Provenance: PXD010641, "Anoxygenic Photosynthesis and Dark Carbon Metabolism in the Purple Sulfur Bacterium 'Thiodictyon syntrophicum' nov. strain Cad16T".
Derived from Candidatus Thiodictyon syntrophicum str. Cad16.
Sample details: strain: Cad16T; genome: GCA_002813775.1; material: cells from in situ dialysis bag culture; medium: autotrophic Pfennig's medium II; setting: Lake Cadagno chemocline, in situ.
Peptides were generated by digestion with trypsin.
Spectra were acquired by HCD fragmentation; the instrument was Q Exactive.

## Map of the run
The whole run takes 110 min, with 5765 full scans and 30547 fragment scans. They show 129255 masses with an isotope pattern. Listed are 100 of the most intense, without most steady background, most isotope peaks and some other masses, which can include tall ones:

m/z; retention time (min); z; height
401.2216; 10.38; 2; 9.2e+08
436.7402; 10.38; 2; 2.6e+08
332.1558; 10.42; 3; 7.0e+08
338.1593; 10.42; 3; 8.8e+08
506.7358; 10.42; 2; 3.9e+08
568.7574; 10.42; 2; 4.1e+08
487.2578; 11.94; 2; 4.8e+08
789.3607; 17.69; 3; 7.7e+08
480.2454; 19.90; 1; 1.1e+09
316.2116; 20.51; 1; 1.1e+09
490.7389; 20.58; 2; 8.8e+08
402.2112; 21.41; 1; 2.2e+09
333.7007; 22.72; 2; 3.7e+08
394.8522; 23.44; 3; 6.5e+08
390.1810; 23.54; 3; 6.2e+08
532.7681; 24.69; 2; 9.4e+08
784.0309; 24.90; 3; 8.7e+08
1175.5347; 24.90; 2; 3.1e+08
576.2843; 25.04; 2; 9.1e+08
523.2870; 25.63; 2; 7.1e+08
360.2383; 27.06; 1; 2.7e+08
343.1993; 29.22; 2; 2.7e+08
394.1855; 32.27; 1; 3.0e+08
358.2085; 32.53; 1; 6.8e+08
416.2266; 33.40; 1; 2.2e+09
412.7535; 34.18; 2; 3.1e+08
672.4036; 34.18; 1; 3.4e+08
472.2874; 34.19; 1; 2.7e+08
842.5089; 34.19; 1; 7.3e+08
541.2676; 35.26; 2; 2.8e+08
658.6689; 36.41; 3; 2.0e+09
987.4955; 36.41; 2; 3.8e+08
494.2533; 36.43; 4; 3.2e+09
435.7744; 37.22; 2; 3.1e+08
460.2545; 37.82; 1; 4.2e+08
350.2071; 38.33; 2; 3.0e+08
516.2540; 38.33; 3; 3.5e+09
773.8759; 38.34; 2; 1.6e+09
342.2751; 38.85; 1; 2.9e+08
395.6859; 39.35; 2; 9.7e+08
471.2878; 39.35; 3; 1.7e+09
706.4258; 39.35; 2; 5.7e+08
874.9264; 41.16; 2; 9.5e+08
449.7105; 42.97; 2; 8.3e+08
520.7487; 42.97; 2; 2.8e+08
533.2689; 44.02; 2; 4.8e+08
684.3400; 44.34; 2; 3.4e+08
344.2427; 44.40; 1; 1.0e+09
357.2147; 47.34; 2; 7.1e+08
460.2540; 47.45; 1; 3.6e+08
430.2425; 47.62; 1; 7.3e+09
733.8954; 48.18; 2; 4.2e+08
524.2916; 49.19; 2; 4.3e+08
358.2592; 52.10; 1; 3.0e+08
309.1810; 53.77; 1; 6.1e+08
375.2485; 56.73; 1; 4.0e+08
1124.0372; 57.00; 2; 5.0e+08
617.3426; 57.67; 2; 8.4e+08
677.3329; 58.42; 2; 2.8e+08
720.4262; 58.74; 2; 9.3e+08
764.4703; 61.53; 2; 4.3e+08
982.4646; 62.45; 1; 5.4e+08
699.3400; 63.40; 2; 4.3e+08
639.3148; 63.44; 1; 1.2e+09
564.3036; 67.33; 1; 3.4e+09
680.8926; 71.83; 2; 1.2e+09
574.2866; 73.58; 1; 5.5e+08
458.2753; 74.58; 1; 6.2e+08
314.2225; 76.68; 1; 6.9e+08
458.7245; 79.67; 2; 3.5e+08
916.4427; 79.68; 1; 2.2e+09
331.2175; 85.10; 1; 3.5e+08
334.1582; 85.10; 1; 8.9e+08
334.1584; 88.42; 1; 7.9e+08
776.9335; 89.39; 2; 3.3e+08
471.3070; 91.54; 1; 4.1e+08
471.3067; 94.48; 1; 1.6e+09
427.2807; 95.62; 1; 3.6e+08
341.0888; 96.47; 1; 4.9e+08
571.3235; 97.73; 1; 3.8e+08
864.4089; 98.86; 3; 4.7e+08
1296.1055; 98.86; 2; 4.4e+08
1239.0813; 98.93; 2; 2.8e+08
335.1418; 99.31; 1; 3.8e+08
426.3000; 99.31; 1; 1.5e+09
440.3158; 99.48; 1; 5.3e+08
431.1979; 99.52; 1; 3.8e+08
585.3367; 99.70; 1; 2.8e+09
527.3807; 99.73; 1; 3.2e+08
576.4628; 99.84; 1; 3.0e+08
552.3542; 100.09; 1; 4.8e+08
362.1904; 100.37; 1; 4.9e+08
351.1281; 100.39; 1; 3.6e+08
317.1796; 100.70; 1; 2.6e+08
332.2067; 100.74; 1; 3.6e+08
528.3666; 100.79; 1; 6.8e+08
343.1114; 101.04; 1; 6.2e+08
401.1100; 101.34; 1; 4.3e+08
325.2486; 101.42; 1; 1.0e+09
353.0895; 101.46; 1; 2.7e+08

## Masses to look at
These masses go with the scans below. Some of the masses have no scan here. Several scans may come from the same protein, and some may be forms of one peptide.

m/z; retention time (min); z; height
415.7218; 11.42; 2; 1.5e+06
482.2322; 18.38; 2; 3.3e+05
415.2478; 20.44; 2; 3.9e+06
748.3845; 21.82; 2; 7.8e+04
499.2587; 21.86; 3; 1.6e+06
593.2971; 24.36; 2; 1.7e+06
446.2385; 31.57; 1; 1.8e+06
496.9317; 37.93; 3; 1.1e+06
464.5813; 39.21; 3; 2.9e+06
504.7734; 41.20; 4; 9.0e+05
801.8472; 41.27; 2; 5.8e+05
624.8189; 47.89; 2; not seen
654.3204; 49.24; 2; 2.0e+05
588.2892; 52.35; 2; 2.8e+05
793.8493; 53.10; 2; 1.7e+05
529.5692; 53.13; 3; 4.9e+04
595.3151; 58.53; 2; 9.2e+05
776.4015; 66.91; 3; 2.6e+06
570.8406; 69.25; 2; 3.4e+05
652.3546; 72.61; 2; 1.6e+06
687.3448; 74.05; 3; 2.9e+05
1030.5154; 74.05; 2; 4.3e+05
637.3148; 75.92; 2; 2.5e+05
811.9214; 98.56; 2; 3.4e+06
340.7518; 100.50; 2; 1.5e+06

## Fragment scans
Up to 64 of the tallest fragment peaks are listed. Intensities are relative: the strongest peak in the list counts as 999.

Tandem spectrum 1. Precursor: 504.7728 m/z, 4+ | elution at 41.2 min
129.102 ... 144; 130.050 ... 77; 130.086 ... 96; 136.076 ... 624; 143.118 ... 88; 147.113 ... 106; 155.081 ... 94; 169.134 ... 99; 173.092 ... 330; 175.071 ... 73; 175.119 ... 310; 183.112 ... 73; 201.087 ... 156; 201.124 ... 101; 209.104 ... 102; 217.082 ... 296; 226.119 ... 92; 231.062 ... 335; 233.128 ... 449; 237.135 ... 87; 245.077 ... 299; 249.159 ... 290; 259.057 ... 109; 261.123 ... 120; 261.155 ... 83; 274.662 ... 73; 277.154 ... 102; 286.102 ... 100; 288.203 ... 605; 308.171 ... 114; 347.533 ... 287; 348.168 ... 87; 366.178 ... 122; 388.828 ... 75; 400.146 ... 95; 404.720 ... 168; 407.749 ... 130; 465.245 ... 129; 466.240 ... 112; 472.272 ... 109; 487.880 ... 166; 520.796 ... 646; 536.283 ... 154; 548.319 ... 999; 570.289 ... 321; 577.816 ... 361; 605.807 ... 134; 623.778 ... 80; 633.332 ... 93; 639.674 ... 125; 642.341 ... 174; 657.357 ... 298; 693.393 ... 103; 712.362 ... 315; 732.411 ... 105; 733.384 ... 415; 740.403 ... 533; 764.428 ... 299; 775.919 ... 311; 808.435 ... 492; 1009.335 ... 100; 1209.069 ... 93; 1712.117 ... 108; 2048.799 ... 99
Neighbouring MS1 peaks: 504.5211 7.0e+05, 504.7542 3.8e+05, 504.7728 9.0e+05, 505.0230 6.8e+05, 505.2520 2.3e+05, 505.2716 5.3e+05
Best candidate: VEVHAPVENPELRQELR as its M+1 isotope, 90%; alternatively VEHVAPVENPELRQELR as its M+1 isotope, 5%
The peaks leave doubt about the order of one residue pair.
Fragment matches for the leading candidate: y1+ 175.119, y2+ 288.203, y6++ 407.749, y7++ 472.272, y8++ 520.796, y8+++ 347.533, y9++ 577.816, y10++ 642.341, y12++ 740.403, y13++ 775.919, b4+ 465.245, b4++ 233.128, b5+ 536.283, b6+ 633.332, b7+ 732.411, b6-H2O++ 308.171, a2+ 201.124, int. EVH-H2O 348.168, int. EVH 366.178

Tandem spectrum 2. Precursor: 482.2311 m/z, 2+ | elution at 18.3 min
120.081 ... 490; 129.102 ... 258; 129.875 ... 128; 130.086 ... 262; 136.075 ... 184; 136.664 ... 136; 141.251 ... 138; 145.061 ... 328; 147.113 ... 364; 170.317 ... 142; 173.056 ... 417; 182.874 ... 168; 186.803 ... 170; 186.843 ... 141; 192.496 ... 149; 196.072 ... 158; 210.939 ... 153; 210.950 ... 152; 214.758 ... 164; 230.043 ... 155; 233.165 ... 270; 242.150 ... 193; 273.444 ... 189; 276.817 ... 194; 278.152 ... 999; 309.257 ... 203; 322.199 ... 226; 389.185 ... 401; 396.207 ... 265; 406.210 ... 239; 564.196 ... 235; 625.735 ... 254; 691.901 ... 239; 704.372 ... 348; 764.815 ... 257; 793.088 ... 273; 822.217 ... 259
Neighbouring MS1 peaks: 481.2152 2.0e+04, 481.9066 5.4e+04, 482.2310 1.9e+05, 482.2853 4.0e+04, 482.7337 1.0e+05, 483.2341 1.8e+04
Best candidate: DGSGQIQMK, 85%
Fragment matches: y1+ 147.113, y2+ 278.152, y3+ 406.210, y6+ 704.372, y7++ 396.207, b2+ 173.056, y1-H2O+ 129.102, y1-NH3+ 130.086, y3-NH3+ 389.185, a2+ 145.061

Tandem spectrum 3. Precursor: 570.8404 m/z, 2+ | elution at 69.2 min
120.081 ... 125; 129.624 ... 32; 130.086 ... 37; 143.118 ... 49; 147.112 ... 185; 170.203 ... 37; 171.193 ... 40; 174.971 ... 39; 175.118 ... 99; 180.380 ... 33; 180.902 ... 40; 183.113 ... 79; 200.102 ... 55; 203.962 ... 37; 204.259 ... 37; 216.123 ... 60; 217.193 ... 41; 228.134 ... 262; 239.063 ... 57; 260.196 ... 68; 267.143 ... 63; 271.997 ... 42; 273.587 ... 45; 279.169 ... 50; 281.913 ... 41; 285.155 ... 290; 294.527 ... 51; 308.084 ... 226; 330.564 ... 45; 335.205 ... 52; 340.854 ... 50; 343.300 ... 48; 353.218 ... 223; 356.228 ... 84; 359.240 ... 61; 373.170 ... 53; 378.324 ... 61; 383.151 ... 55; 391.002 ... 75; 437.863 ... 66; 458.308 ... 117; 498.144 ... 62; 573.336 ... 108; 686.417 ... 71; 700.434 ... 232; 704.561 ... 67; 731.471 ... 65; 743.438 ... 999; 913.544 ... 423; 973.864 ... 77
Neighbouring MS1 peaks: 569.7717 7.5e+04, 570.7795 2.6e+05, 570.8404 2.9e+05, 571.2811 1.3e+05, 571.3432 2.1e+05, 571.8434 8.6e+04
Best candidate: LNGIGIDVLAR, 99%
Fragment matches: y1+ 175.118, y3+ 359.240, y4+ 458.308, y5+ 573.336, y6+ 686.417, y7+ 743.438, y9+ 913.544, b2+ 228.134, b3+ 285.155, b3-H2O+ 267.143

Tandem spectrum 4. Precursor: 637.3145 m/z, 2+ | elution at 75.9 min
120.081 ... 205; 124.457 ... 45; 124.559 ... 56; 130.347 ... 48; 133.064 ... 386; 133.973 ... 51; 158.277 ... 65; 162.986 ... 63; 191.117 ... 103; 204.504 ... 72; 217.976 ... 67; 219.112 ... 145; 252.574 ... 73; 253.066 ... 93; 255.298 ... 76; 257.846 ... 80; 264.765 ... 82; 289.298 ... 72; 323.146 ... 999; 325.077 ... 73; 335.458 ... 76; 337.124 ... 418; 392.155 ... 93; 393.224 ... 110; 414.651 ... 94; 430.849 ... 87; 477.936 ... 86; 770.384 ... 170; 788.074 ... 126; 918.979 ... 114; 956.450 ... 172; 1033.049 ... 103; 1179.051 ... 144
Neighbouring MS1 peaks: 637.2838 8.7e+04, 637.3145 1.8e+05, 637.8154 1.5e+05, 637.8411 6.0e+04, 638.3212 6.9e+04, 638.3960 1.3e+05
Best candidate: FAVDAYVDFAR, 80%
Fragment matches: y3+ 393.224, y6+ 770.384, y8+ 956.450, b2+ 219.112, a2+ 191.117, imm. F 120.081

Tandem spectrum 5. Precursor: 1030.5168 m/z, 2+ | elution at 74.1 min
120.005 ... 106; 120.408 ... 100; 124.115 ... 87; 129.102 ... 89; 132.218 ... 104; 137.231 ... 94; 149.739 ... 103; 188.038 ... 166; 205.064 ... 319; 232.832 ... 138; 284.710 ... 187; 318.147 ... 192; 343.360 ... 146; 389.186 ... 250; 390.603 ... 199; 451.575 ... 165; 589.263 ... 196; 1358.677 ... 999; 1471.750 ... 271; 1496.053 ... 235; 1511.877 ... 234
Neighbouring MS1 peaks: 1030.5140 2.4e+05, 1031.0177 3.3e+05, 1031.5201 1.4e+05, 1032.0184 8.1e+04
Best candidate: GM(ox)LAAELGLNEEQDVVEVK, 90%
Fragment matches: y12+ 1358.677, y13+ 1471.750, b2+ 205.064, b3+ 318.147, b4+ 389.186, b6+ 589.263, y1-H2O+ 129.102

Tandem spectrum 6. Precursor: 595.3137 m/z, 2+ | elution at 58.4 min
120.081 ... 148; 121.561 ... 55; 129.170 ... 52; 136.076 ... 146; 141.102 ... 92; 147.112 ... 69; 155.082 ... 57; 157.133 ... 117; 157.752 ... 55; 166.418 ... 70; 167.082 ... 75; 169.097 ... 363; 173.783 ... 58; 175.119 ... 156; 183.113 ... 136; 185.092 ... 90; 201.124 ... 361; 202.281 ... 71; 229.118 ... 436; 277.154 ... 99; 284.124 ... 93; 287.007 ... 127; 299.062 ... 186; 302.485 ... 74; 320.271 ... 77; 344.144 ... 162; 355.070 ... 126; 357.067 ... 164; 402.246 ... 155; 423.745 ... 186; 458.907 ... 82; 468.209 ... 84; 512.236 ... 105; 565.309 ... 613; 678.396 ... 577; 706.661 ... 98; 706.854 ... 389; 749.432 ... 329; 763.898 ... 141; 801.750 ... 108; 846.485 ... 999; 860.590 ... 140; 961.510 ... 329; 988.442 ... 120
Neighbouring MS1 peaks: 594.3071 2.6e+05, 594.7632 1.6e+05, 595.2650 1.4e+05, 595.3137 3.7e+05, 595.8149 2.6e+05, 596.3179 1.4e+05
Best candidate: LDDPALYLNR, 99%
Fragment matches: y1+ 175.119, y3+ 402.246, y4+ 565.309, y5+ 678.396, y6+ 749.432, y7+ 846.485, y7++ 423.745, y8+ 961.510, b2+ 229.118, b3+ 344.144, b5+ 512.236, a2+ 201.124, int. PA-CO 141.102, int. PA 169.097, int. LY 277.154, int. DPA 284.124, imm. Y 136.076

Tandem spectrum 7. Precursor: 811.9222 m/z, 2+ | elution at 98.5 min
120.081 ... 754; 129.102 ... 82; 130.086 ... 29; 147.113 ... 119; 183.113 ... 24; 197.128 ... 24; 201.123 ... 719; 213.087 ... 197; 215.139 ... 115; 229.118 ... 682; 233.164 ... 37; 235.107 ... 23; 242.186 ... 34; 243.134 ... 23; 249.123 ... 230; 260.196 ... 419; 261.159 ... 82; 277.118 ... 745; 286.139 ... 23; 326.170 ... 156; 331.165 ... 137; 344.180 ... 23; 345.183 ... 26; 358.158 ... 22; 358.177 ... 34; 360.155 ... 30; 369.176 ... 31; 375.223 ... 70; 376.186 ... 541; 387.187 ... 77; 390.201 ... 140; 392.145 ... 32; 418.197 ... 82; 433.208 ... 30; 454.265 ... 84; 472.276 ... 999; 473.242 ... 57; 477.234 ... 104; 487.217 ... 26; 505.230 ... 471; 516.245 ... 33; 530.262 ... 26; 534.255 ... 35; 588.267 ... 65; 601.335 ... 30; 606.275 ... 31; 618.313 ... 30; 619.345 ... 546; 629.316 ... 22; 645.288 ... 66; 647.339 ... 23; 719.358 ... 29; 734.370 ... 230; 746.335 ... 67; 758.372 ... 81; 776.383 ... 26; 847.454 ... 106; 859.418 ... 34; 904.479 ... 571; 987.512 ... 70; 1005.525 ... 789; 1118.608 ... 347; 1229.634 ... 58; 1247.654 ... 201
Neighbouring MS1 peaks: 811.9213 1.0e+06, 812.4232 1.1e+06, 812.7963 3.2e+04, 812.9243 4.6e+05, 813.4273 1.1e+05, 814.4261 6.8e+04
Best candidate: DLFEITGLDFPDLK, 99%
Fragment matches: y1+ 147.113, y2+ 260.196, y3+ 375.223, y4+ 472.276, y5+ 619.345, y6+ 734.370, y7+ 847.454, y8+ 904.479, y9+ 1005.525, y10+ 1118.608, y11+ 1247.654, b2+ 229.118, b3+ 376.186, b4+ 505.230, b5+ 618.313, b6+ 719.358, b7+ 776.383, y1-H2O+ 129.102, y1-NH3+ 130.086, y2-H2O+ 242.186, y4-H2O+ 454.265, y5-H2O+ 601.335, y9-H2O+ 987.512, y11-H2O+ 1229.634, b3-H2O+ 358.177, b4-H2O+ 487.217, b7-H2O+ 758.372, a2+ 201.123, a4+ 477.234, int. IT-H2O 197.128, int. PD 213.087, int. IT 215.139, int. LF-CO 233.164, int. EI 243.134, int. FE-CO 249.123, int. LF 261.159, int. FE 277.118, int. GLD 286.139, int. PDL 326.170, int. EIT 344.180, int. DFP 360.155, int. TGLD 387.187, int. LFE 390.201, int. GLDF 433.208, int. LDFP 473.242, imm. F 120.081

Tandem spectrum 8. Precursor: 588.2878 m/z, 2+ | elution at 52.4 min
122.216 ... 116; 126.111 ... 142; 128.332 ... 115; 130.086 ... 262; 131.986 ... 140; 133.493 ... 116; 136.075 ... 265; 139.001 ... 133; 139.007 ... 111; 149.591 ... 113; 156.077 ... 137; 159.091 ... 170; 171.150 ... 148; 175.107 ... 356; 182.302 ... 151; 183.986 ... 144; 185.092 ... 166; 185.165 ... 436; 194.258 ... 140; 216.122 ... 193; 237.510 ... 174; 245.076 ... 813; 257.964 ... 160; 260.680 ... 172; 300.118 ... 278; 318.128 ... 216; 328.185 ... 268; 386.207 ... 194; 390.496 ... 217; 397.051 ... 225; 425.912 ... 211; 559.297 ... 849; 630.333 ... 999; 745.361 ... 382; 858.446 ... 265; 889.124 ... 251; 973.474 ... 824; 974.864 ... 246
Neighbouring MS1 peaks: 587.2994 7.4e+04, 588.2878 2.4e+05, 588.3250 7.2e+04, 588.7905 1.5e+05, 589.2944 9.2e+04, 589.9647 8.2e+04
Best candidate: TTDLDAPWTR, 99%
Fragment matches: y4+ 559.297, y5+ 630.333, y6+ 745.361, y7+ 858.446, y8+ 973.474, b3+ 318.128, b2-H2O+ 185.092, b3-H2O+ 300.118, a2+ 175.107, imm. W 159.091

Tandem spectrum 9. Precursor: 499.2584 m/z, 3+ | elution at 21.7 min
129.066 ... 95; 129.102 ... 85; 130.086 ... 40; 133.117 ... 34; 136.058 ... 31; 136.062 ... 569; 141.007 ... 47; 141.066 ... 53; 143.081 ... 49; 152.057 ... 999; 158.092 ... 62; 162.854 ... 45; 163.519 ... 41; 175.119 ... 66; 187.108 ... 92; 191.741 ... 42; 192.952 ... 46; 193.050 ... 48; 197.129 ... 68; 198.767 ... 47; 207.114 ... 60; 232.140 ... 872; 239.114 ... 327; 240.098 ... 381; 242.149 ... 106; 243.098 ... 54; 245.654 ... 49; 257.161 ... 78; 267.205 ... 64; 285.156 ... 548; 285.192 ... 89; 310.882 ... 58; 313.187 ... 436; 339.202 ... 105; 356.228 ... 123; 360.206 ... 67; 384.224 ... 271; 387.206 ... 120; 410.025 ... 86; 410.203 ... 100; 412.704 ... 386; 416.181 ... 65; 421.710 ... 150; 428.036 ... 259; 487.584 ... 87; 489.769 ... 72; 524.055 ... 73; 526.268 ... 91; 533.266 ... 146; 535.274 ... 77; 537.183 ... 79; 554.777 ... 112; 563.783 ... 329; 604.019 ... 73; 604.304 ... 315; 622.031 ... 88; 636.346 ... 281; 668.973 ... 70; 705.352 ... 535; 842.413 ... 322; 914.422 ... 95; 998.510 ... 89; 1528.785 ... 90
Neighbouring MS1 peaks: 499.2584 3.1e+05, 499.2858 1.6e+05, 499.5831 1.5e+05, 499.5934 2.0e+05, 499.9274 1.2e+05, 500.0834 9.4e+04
Best candidate: QQIGAGVHTASVDGR, 99%
Fragment matches: y1+ 175.119, y2+ 232.140, y5+ 533.266, y6+ 604.304, y7+ 705.352, y8+ 842.413, y8++ 421.710, y10+ 998.510, y11++ 535.274, y12++ 563.783, y1-NH3+ 158.092, y8-H2O++ 412.704, y11-H2O++ 526.268, y12-H2O++ 554.777, b2-H2O+ 239.114, b2-NH3+ 240.098, b4-NH3+ 410.203, b7-H2O+ 636.346, b8-H2O++ 387.206, int. GA 129.066, int. SV 187.108, int. QI 242.149, int. GAGV 285.156

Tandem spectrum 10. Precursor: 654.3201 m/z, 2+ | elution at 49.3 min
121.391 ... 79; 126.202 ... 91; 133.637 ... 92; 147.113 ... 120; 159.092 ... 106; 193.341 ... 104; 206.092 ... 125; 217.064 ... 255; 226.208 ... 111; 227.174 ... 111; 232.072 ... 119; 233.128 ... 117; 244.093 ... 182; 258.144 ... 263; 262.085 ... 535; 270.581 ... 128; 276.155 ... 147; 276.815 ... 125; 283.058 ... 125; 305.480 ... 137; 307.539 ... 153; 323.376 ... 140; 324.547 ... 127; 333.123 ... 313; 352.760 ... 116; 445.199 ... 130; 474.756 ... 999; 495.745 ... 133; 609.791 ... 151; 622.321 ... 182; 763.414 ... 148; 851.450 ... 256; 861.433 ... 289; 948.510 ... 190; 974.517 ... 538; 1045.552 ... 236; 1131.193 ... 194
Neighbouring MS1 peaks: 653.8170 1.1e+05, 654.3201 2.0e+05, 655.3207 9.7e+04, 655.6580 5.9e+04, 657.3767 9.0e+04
Best candidate: M(ox)NALEDVEITR as its M+1 isotope, 55%
Fragment matches: y7+ 861.433, y8+ 974.517, y9+ 1045.552, b2+ 262.085, b3+ 333.123

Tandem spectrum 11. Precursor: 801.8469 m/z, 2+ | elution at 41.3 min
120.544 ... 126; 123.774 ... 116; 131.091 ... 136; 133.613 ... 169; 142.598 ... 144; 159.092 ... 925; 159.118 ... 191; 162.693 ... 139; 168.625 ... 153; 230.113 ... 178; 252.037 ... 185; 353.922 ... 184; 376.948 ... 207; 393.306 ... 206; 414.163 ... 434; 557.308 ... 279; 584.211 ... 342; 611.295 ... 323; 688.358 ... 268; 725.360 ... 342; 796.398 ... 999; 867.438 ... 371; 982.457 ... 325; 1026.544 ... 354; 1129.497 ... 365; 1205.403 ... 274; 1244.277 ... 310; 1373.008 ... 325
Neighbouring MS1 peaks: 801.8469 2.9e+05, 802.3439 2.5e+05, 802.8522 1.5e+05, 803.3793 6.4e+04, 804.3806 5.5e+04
Best candidate: SAWEM(ox)DAAGTYTQR, 90%
Fragment matches: y6+ 725.360, y7+ 796.398, y8+ 867.438, y9+ 982.457, y10+ 1129.497, int. AGT 230.113, imm. W 159.092

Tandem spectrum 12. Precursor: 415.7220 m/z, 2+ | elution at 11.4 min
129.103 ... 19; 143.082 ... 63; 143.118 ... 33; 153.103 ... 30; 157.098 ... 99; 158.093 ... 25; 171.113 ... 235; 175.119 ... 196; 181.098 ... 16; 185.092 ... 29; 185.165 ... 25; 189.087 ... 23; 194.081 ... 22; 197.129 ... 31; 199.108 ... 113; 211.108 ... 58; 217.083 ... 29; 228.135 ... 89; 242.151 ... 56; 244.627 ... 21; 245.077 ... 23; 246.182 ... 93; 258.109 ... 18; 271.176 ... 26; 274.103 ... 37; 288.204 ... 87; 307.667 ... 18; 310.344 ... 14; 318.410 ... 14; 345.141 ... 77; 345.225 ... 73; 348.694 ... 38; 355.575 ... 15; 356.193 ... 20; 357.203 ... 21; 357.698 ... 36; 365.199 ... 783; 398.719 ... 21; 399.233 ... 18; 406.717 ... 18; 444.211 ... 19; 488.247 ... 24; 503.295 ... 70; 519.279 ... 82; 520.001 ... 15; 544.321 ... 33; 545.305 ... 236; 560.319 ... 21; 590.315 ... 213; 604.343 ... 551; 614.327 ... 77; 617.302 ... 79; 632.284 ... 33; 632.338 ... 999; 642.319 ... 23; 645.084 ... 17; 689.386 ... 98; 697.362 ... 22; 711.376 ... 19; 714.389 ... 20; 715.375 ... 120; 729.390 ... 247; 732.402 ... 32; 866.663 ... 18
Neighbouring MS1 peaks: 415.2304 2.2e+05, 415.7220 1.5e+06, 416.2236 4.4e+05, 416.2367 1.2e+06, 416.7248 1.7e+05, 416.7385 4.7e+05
Best candidate: TPSEQLR, 99%
Fragment matches: y1+ 175.119, y2+ 288.204, y4+ 545.305, y5+ 632.338, y6+ 729.390, y6++ 365.199, b2+ 199.108, y1-NH3+ 158.093, y2-NH3+ 271.176, y3-NH3+ 399.233, y5-H2O+ 614.327, y5-H2O++ 307.667, y6-H2O+ 711.376, y6-H2O++ 356.193, b2-H2O+ 181.098, a2+ 171.113, prec-H2O++ 406.717, int. PS-CO 157.098, int. PS 185.092, int. SE-CO 189.087, int. SE 217.083, int. QL 242.151, int. EQ 258.109, int. SEQ 345.141
Looks chimeric with: VQTSAGIR (2+), giving b2+ 228.135, y3+ 345.225, y5+ 503.295, y6+ 604.343, y7+ 732.402

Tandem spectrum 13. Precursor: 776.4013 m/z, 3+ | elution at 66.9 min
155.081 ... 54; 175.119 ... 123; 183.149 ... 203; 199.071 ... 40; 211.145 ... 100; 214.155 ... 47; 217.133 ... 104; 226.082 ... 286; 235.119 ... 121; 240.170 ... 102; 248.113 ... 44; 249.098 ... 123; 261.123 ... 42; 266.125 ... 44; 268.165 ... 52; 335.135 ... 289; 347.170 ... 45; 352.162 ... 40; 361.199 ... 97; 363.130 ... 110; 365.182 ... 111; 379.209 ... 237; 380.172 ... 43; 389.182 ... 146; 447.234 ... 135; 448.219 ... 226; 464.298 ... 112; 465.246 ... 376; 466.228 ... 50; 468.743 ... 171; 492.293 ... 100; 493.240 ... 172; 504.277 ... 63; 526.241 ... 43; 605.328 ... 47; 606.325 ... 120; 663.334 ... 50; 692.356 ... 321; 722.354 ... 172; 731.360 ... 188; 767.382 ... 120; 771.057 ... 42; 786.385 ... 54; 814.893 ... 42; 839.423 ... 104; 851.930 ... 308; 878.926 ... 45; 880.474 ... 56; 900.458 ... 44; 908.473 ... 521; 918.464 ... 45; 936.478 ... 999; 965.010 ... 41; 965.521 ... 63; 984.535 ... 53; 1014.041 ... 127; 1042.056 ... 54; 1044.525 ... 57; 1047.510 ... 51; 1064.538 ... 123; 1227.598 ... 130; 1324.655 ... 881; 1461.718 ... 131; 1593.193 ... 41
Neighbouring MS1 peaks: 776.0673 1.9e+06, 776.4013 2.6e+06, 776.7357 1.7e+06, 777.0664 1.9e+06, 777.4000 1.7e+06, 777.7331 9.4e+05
Best candidate: ENGPILLQHPYQPFSTTVER as its M+1 isotope, 99%
Fragment matches: y1+ 175.119, y4+ 504.277, y5+ 605.328, y6+ 692.356, y7+ 839.423, y8+ 936.478, y8++ 468.743, y9+ 1064.538, y10+ 1227.598, y11+ 1324.655, y12+ 1461.718, y12++ 731.360, y14++ 851.930, y15++ 908.473, y16++ 965.010, y18++ 1042.056, y8-H2O+ 918.464, y9-NH3+ 1047.510, y12-H2O++ 722.354, y13-H2O++ 786.385, b2-H2O+ 226.082, b5-H2O+ 493.240, b6-H2O+ 606.325, b9-H2O+ 984.535, int. GP 155.081, int. PI-CO 183.149, int. PI 211.145, int. HP 235.119, int. PY 261.123, int. QH 266.125, int. GPI 268.165, int. LQH 379.209, int. PYQ 389.182, int. LLQH 492.293, int. QHPY 526.241

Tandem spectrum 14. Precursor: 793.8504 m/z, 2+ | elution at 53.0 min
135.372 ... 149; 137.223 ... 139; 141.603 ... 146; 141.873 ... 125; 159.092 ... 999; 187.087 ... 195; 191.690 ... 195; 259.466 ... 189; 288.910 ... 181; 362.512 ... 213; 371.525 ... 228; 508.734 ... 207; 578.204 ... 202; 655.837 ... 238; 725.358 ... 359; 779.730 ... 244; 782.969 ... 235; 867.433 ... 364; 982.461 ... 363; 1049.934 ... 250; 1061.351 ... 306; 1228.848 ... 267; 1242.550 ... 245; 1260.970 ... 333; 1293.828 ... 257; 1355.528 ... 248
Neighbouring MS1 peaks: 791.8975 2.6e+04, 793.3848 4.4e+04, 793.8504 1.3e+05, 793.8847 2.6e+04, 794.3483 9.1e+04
Compared with scan 11, this peptide measures about 15.99 Da lighter. Shared peaks include that scan's y6+, y8+ and y9+.
Best candidate: SAWEMDAAGTYTQR, 90%
Fragment matches: y6+ 725.358, y8+ 867.433, y9+ 982.461, y11+ 1242.550, imm. W 159.092

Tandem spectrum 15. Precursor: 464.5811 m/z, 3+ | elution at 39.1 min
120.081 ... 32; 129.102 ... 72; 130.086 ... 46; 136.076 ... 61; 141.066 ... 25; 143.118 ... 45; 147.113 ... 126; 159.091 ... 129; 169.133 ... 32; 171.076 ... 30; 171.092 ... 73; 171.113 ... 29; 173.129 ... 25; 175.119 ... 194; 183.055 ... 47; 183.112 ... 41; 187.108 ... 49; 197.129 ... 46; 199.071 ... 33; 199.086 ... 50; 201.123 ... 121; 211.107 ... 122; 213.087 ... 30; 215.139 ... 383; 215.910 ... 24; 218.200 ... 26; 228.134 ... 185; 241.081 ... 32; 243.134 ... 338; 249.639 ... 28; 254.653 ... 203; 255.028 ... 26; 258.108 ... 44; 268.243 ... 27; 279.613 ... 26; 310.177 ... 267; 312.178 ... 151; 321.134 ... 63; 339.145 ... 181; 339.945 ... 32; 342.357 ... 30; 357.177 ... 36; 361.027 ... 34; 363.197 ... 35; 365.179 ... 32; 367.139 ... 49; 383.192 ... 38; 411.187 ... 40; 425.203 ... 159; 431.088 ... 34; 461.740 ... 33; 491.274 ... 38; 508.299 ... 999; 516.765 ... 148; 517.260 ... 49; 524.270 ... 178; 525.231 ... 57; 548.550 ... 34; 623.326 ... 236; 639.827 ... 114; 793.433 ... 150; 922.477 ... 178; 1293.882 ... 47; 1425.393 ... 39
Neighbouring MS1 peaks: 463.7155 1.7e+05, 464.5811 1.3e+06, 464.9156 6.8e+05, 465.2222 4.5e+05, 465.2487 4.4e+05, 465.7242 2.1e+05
Best candidate: LEVQEGIDPVHR, 99%
Fragment matches: y1+ 175.119, y2+ 312.178, y4+ 508.299, y4++ 254.653, y5+ 623.326, y7+ 793.433, y8+ 922.477, y8++ 461.740, y11++ 639.827, b2+ 243.134, y4-NH3+ 491.274, y9-H2O++ 516.765, y9-NH3++ 517.260, a2+ 215.139, int. GI-CO 143.118, int. PV-CO 169.133, int. GI 171.113, int. PV 197.129, int. DP 213.087, int. VQ 228.134, int. QE 258.108, int. EVQ 357.177, int. GIDP 383.192

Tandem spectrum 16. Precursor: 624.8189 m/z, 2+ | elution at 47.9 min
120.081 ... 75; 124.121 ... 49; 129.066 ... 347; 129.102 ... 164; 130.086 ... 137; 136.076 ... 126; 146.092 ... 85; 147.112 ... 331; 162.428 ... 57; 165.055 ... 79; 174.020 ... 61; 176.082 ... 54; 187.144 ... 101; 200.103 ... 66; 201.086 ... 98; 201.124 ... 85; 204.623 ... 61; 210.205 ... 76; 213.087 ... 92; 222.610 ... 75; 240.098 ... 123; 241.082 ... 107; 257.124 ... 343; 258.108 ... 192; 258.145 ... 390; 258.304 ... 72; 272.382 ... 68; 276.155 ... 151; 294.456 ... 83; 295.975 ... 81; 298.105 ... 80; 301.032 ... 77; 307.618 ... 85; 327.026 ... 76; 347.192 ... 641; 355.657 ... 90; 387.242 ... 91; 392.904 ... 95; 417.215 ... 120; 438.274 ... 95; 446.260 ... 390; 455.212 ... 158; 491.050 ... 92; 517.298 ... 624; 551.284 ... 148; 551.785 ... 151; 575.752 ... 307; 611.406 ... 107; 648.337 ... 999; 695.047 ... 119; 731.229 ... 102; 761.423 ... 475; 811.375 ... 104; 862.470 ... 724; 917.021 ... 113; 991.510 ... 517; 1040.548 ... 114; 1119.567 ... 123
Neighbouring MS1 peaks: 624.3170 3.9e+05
Best candidate: GAQETLMAVAEK as its M+1 isotope, 99%
Fragment matches: y1+ 147.112, y2+ 276.155, y3+ 347.192, y4+ 446.260, y5+ 517.298, y6+ 648.337, y7+ 761.423, y8+ 862.470, y9+ 991.510, y10+ 1119.567, b2+ 129.066, b3+ 257.124, y1-H2O+ 129.102, y1-NH3+ 130.086, y2-H2O+ 258.145, y10-H2O++ 551.284, b3-NH3+ 240.098, int. AQ 200.103, int. AE 201.086, int. QE 258.108, int. TLMA 417.215, y10-H2O++ M+1 551.785

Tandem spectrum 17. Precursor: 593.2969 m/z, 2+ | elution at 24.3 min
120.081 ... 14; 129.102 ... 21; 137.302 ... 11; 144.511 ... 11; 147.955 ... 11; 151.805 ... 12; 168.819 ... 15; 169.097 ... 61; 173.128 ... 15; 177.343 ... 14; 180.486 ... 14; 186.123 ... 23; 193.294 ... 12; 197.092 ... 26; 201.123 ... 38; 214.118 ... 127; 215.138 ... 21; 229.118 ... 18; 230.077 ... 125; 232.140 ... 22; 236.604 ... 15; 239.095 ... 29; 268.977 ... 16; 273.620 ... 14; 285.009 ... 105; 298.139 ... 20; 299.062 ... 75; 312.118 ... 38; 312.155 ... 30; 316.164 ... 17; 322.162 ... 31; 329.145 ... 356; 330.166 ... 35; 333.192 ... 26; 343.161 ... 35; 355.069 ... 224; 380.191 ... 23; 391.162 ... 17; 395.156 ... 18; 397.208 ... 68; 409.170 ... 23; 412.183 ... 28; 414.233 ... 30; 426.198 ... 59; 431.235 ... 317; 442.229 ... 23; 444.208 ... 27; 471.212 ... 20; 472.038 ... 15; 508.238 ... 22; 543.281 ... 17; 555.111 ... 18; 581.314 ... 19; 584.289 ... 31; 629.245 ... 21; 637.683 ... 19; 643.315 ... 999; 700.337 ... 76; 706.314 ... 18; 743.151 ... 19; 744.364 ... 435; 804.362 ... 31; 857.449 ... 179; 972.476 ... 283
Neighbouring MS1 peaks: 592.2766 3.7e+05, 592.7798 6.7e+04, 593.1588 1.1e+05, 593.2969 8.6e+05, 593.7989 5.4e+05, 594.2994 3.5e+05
Best candidate: VNDLTPDAQGR, 99%
Fragment matches: y2+ 232.140, y4+ 431.235, y6+ 643.315, y6++ 322.162, y7+ 744.364, y8+ 857.449, y9+ 972.476, b2+ 214.118, b3+ 329.145, b4+ 442.229, b5+ 543.281, b2-NH3+ 197.092, b3-NH3+ 312.118, a2+ 186.123, a4+ 414.233, prec-H2O++ 584.289, int. DL-CO 201.123, int. LT 215.138, int. DL 229.118, int. ND 230.077, int. DLT-H2O 312.155, int. DLT 330.166, int. NDL 343.161, int. PDAQ 412.183, int. NDLT 444.208

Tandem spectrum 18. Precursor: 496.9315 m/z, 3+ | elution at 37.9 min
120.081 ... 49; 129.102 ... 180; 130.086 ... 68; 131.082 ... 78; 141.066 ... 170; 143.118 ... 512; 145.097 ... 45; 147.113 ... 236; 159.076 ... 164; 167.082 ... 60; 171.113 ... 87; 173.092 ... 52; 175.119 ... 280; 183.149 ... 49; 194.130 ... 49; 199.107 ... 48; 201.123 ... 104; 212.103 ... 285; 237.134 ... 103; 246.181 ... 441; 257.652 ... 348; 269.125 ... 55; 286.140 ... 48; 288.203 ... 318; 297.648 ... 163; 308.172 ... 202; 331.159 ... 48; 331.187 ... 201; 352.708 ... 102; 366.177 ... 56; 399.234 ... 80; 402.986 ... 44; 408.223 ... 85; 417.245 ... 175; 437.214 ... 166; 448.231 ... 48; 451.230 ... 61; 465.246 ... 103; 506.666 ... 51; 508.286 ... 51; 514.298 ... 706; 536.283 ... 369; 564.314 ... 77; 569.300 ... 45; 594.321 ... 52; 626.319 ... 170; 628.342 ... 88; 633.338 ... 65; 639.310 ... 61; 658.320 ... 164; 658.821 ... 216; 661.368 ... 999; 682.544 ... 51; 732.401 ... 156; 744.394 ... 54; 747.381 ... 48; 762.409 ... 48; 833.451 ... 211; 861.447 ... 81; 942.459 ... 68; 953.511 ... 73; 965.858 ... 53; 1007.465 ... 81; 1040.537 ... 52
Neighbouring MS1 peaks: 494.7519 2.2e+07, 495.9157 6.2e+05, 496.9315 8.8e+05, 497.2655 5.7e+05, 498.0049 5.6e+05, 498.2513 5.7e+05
Best candidate: VEVHAPVENPELR, 98%
Fragment matches: y1+ 175.119, y2+ 288.203, y3+ 417.245, y4+ 514.298, y4++ 257.652, y5+ 628.342, y8+ 953.511, b4+ 465.246, b5+ 536.283, b6+ 633.338, b7+ 732.401, b8+ 861.447, y3-H2O+ 399.234, a2+ 201.123, a5+ 508.286, a8+ 833.451, int. VHA 308.172, int. EVH 366.177, int. EVHA 437.214

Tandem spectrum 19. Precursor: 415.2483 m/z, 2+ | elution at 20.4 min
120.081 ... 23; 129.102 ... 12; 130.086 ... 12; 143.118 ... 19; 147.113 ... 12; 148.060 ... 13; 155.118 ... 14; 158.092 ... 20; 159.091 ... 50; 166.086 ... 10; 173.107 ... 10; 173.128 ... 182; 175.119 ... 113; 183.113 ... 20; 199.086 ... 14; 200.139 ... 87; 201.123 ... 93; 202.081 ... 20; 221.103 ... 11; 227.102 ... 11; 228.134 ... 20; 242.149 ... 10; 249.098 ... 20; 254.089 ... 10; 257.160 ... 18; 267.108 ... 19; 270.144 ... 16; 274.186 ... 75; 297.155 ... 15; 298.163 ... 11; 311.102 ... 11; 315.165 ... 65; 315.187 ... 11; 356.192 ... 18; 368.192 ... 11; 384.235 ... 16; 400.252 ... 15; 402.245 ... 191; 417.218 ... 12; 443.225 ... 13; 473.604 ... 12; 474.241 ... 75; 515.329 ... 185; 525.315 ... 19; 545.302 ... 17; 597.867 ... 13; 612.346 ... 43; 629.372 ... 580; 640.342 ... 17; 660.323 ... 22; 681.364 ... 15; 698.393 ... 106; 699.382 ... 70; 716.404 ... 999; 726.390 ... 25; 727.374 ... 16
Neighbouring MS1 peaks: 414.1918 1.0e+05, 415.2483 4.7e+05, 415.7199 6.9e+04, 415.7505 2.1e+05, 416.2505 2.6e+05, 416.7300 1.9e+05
Best candidate: LSGAINVR, 95%
Fragment matches: y1+ 175.119, y2+ 274.186, y6+ 629.372, y6++ 315.187, y7+ 716.404, b2+ 201.123, y1-NH3+ 158.092, y2-NH3+ 257.160, y6-NH3+ 612.346, y7-H2O+ 698.393, y7-NH3+ 699.382, b2-H2O+ 183.113, a2+ 173.128, int. IN-CO 200.139, int. IN 228.134, int. GAI 242.149, int. GAIN 356.192

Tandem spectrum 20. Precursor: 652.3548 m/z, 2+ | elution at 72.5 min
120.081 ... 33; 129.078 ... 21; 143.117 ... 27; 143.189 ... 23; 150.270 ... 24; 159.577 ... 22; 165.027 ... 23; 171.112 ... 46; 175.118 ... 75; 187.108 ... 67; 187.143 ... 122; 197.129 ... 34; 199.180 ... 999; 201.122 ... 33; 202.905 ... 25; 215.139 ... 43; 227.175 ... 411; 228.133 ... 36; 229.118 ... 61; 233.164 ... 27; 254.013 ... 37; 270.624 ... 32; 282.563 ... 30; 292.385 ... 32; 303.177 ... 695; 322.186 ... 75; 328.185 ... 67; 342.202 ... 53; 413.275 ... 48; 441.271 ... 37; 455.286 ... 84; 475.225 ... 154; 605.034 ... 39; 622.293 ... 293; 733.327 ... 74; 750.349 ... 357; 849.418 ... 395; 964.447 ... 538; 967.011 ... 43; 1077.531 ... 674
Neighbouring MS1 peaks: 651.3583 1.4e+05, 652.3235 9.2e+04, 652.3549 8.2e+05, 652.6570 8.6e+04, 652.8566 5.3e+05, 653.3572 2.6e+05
Best candidate: LILDVQFGDQR, 99%
Fragment matches: y1+ 175.118, y2+ 303.177, y4+ 475.225, y5+ 622.293, y6+ 750.349, y7+ 849.418, y8+ 964.447, y9+ 1077.531, b2+ 227.175, b4+ 455.286, y6-NH3+ 733.327, a2+ 199.180, int. LD-CO 201.122, int. VQ 228.133, int. LD 229.118, int. LDV 328.185, int. ILD 342.202, int. ILDV 441.271, imm. F 120.081

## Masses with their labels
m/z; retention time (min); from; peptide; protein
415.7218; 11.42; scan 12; TPSEQLR; ppk
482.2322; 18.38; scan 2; DGSGQIQMK; ppk
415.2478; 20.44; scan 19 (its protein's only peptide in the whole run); LSGAINVR; lptD (rests on one peptide)
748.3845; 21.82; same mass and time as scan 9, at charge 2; QQIGAGVHTASVDGR; ppk
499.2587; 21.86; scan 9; QQIGAGVHTASVDGR; ppk
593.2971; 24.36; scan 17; VNDLTPDAQGR; ppk
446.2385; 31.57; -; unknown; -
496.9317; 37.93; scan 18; VEVHAPVENPELR; ppk
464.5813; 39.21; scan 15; LEVQEGIDPVHR; ppk
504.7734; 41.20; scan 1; VEVHAPVENPELRQELR as its M+1 isotope; ppk
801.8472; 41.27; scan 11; SAWEM(ox)DAAGTYTQR; ppk
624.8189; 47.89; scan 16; GAQETLMAVAEK as its M+1 isotope; ppk
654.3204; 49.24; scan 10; M(ox)NALEDVEITR as its M+1 isotope (uncertain); ppk, if the peptide is right
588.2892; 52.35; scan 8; TTDLDAPWTR; pqqC
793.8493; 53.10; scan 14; SAWEMDAAGTYTQR; ppk
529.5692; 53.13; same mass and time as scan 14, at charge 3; SAWEMDAAGTYTQR; ppk
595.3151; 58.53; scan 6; LDDPALYLNR; ppk
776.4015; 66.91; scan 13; ENGPILLQHPYQPFSTTVER as its M+1 isotope; ppk
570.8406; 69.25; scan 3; LNGIGIDVLAR; DUF7744 domain-containing protein (A0A2K8U337)
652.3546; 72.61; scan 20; LILDVQFGDQR; ppk
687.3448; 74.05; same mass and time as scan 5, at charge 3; GM(ox)LAAELGLNEEQDVVEVK; ppk
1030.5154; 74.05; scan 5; GM(ox)LAAELGLNEEQDVVEVK; ppk
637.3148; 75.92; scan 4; FAVDAYVDFAR (uncertain); pqqC, if the peptide is right
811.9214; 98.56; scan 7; DLFEITGLDFPDLK; ppk
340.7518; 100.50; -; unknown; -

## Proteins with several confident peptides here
- Scans 1, 2, 5, 6, 7, 9, 11, 12, 13, 14, 15, 16, 17, 18 and 20: 14 peptides of Polyphosphate kinase (ppk, A0A2K8UET6, Candidatus Thiodictyon). These scans cover residues 31-40, 89-110, 144-154, 289-319, 326-339, 364-383, 555-563, 649-690 and 699-710 of its 739 residues. Scan 10 may belong here too.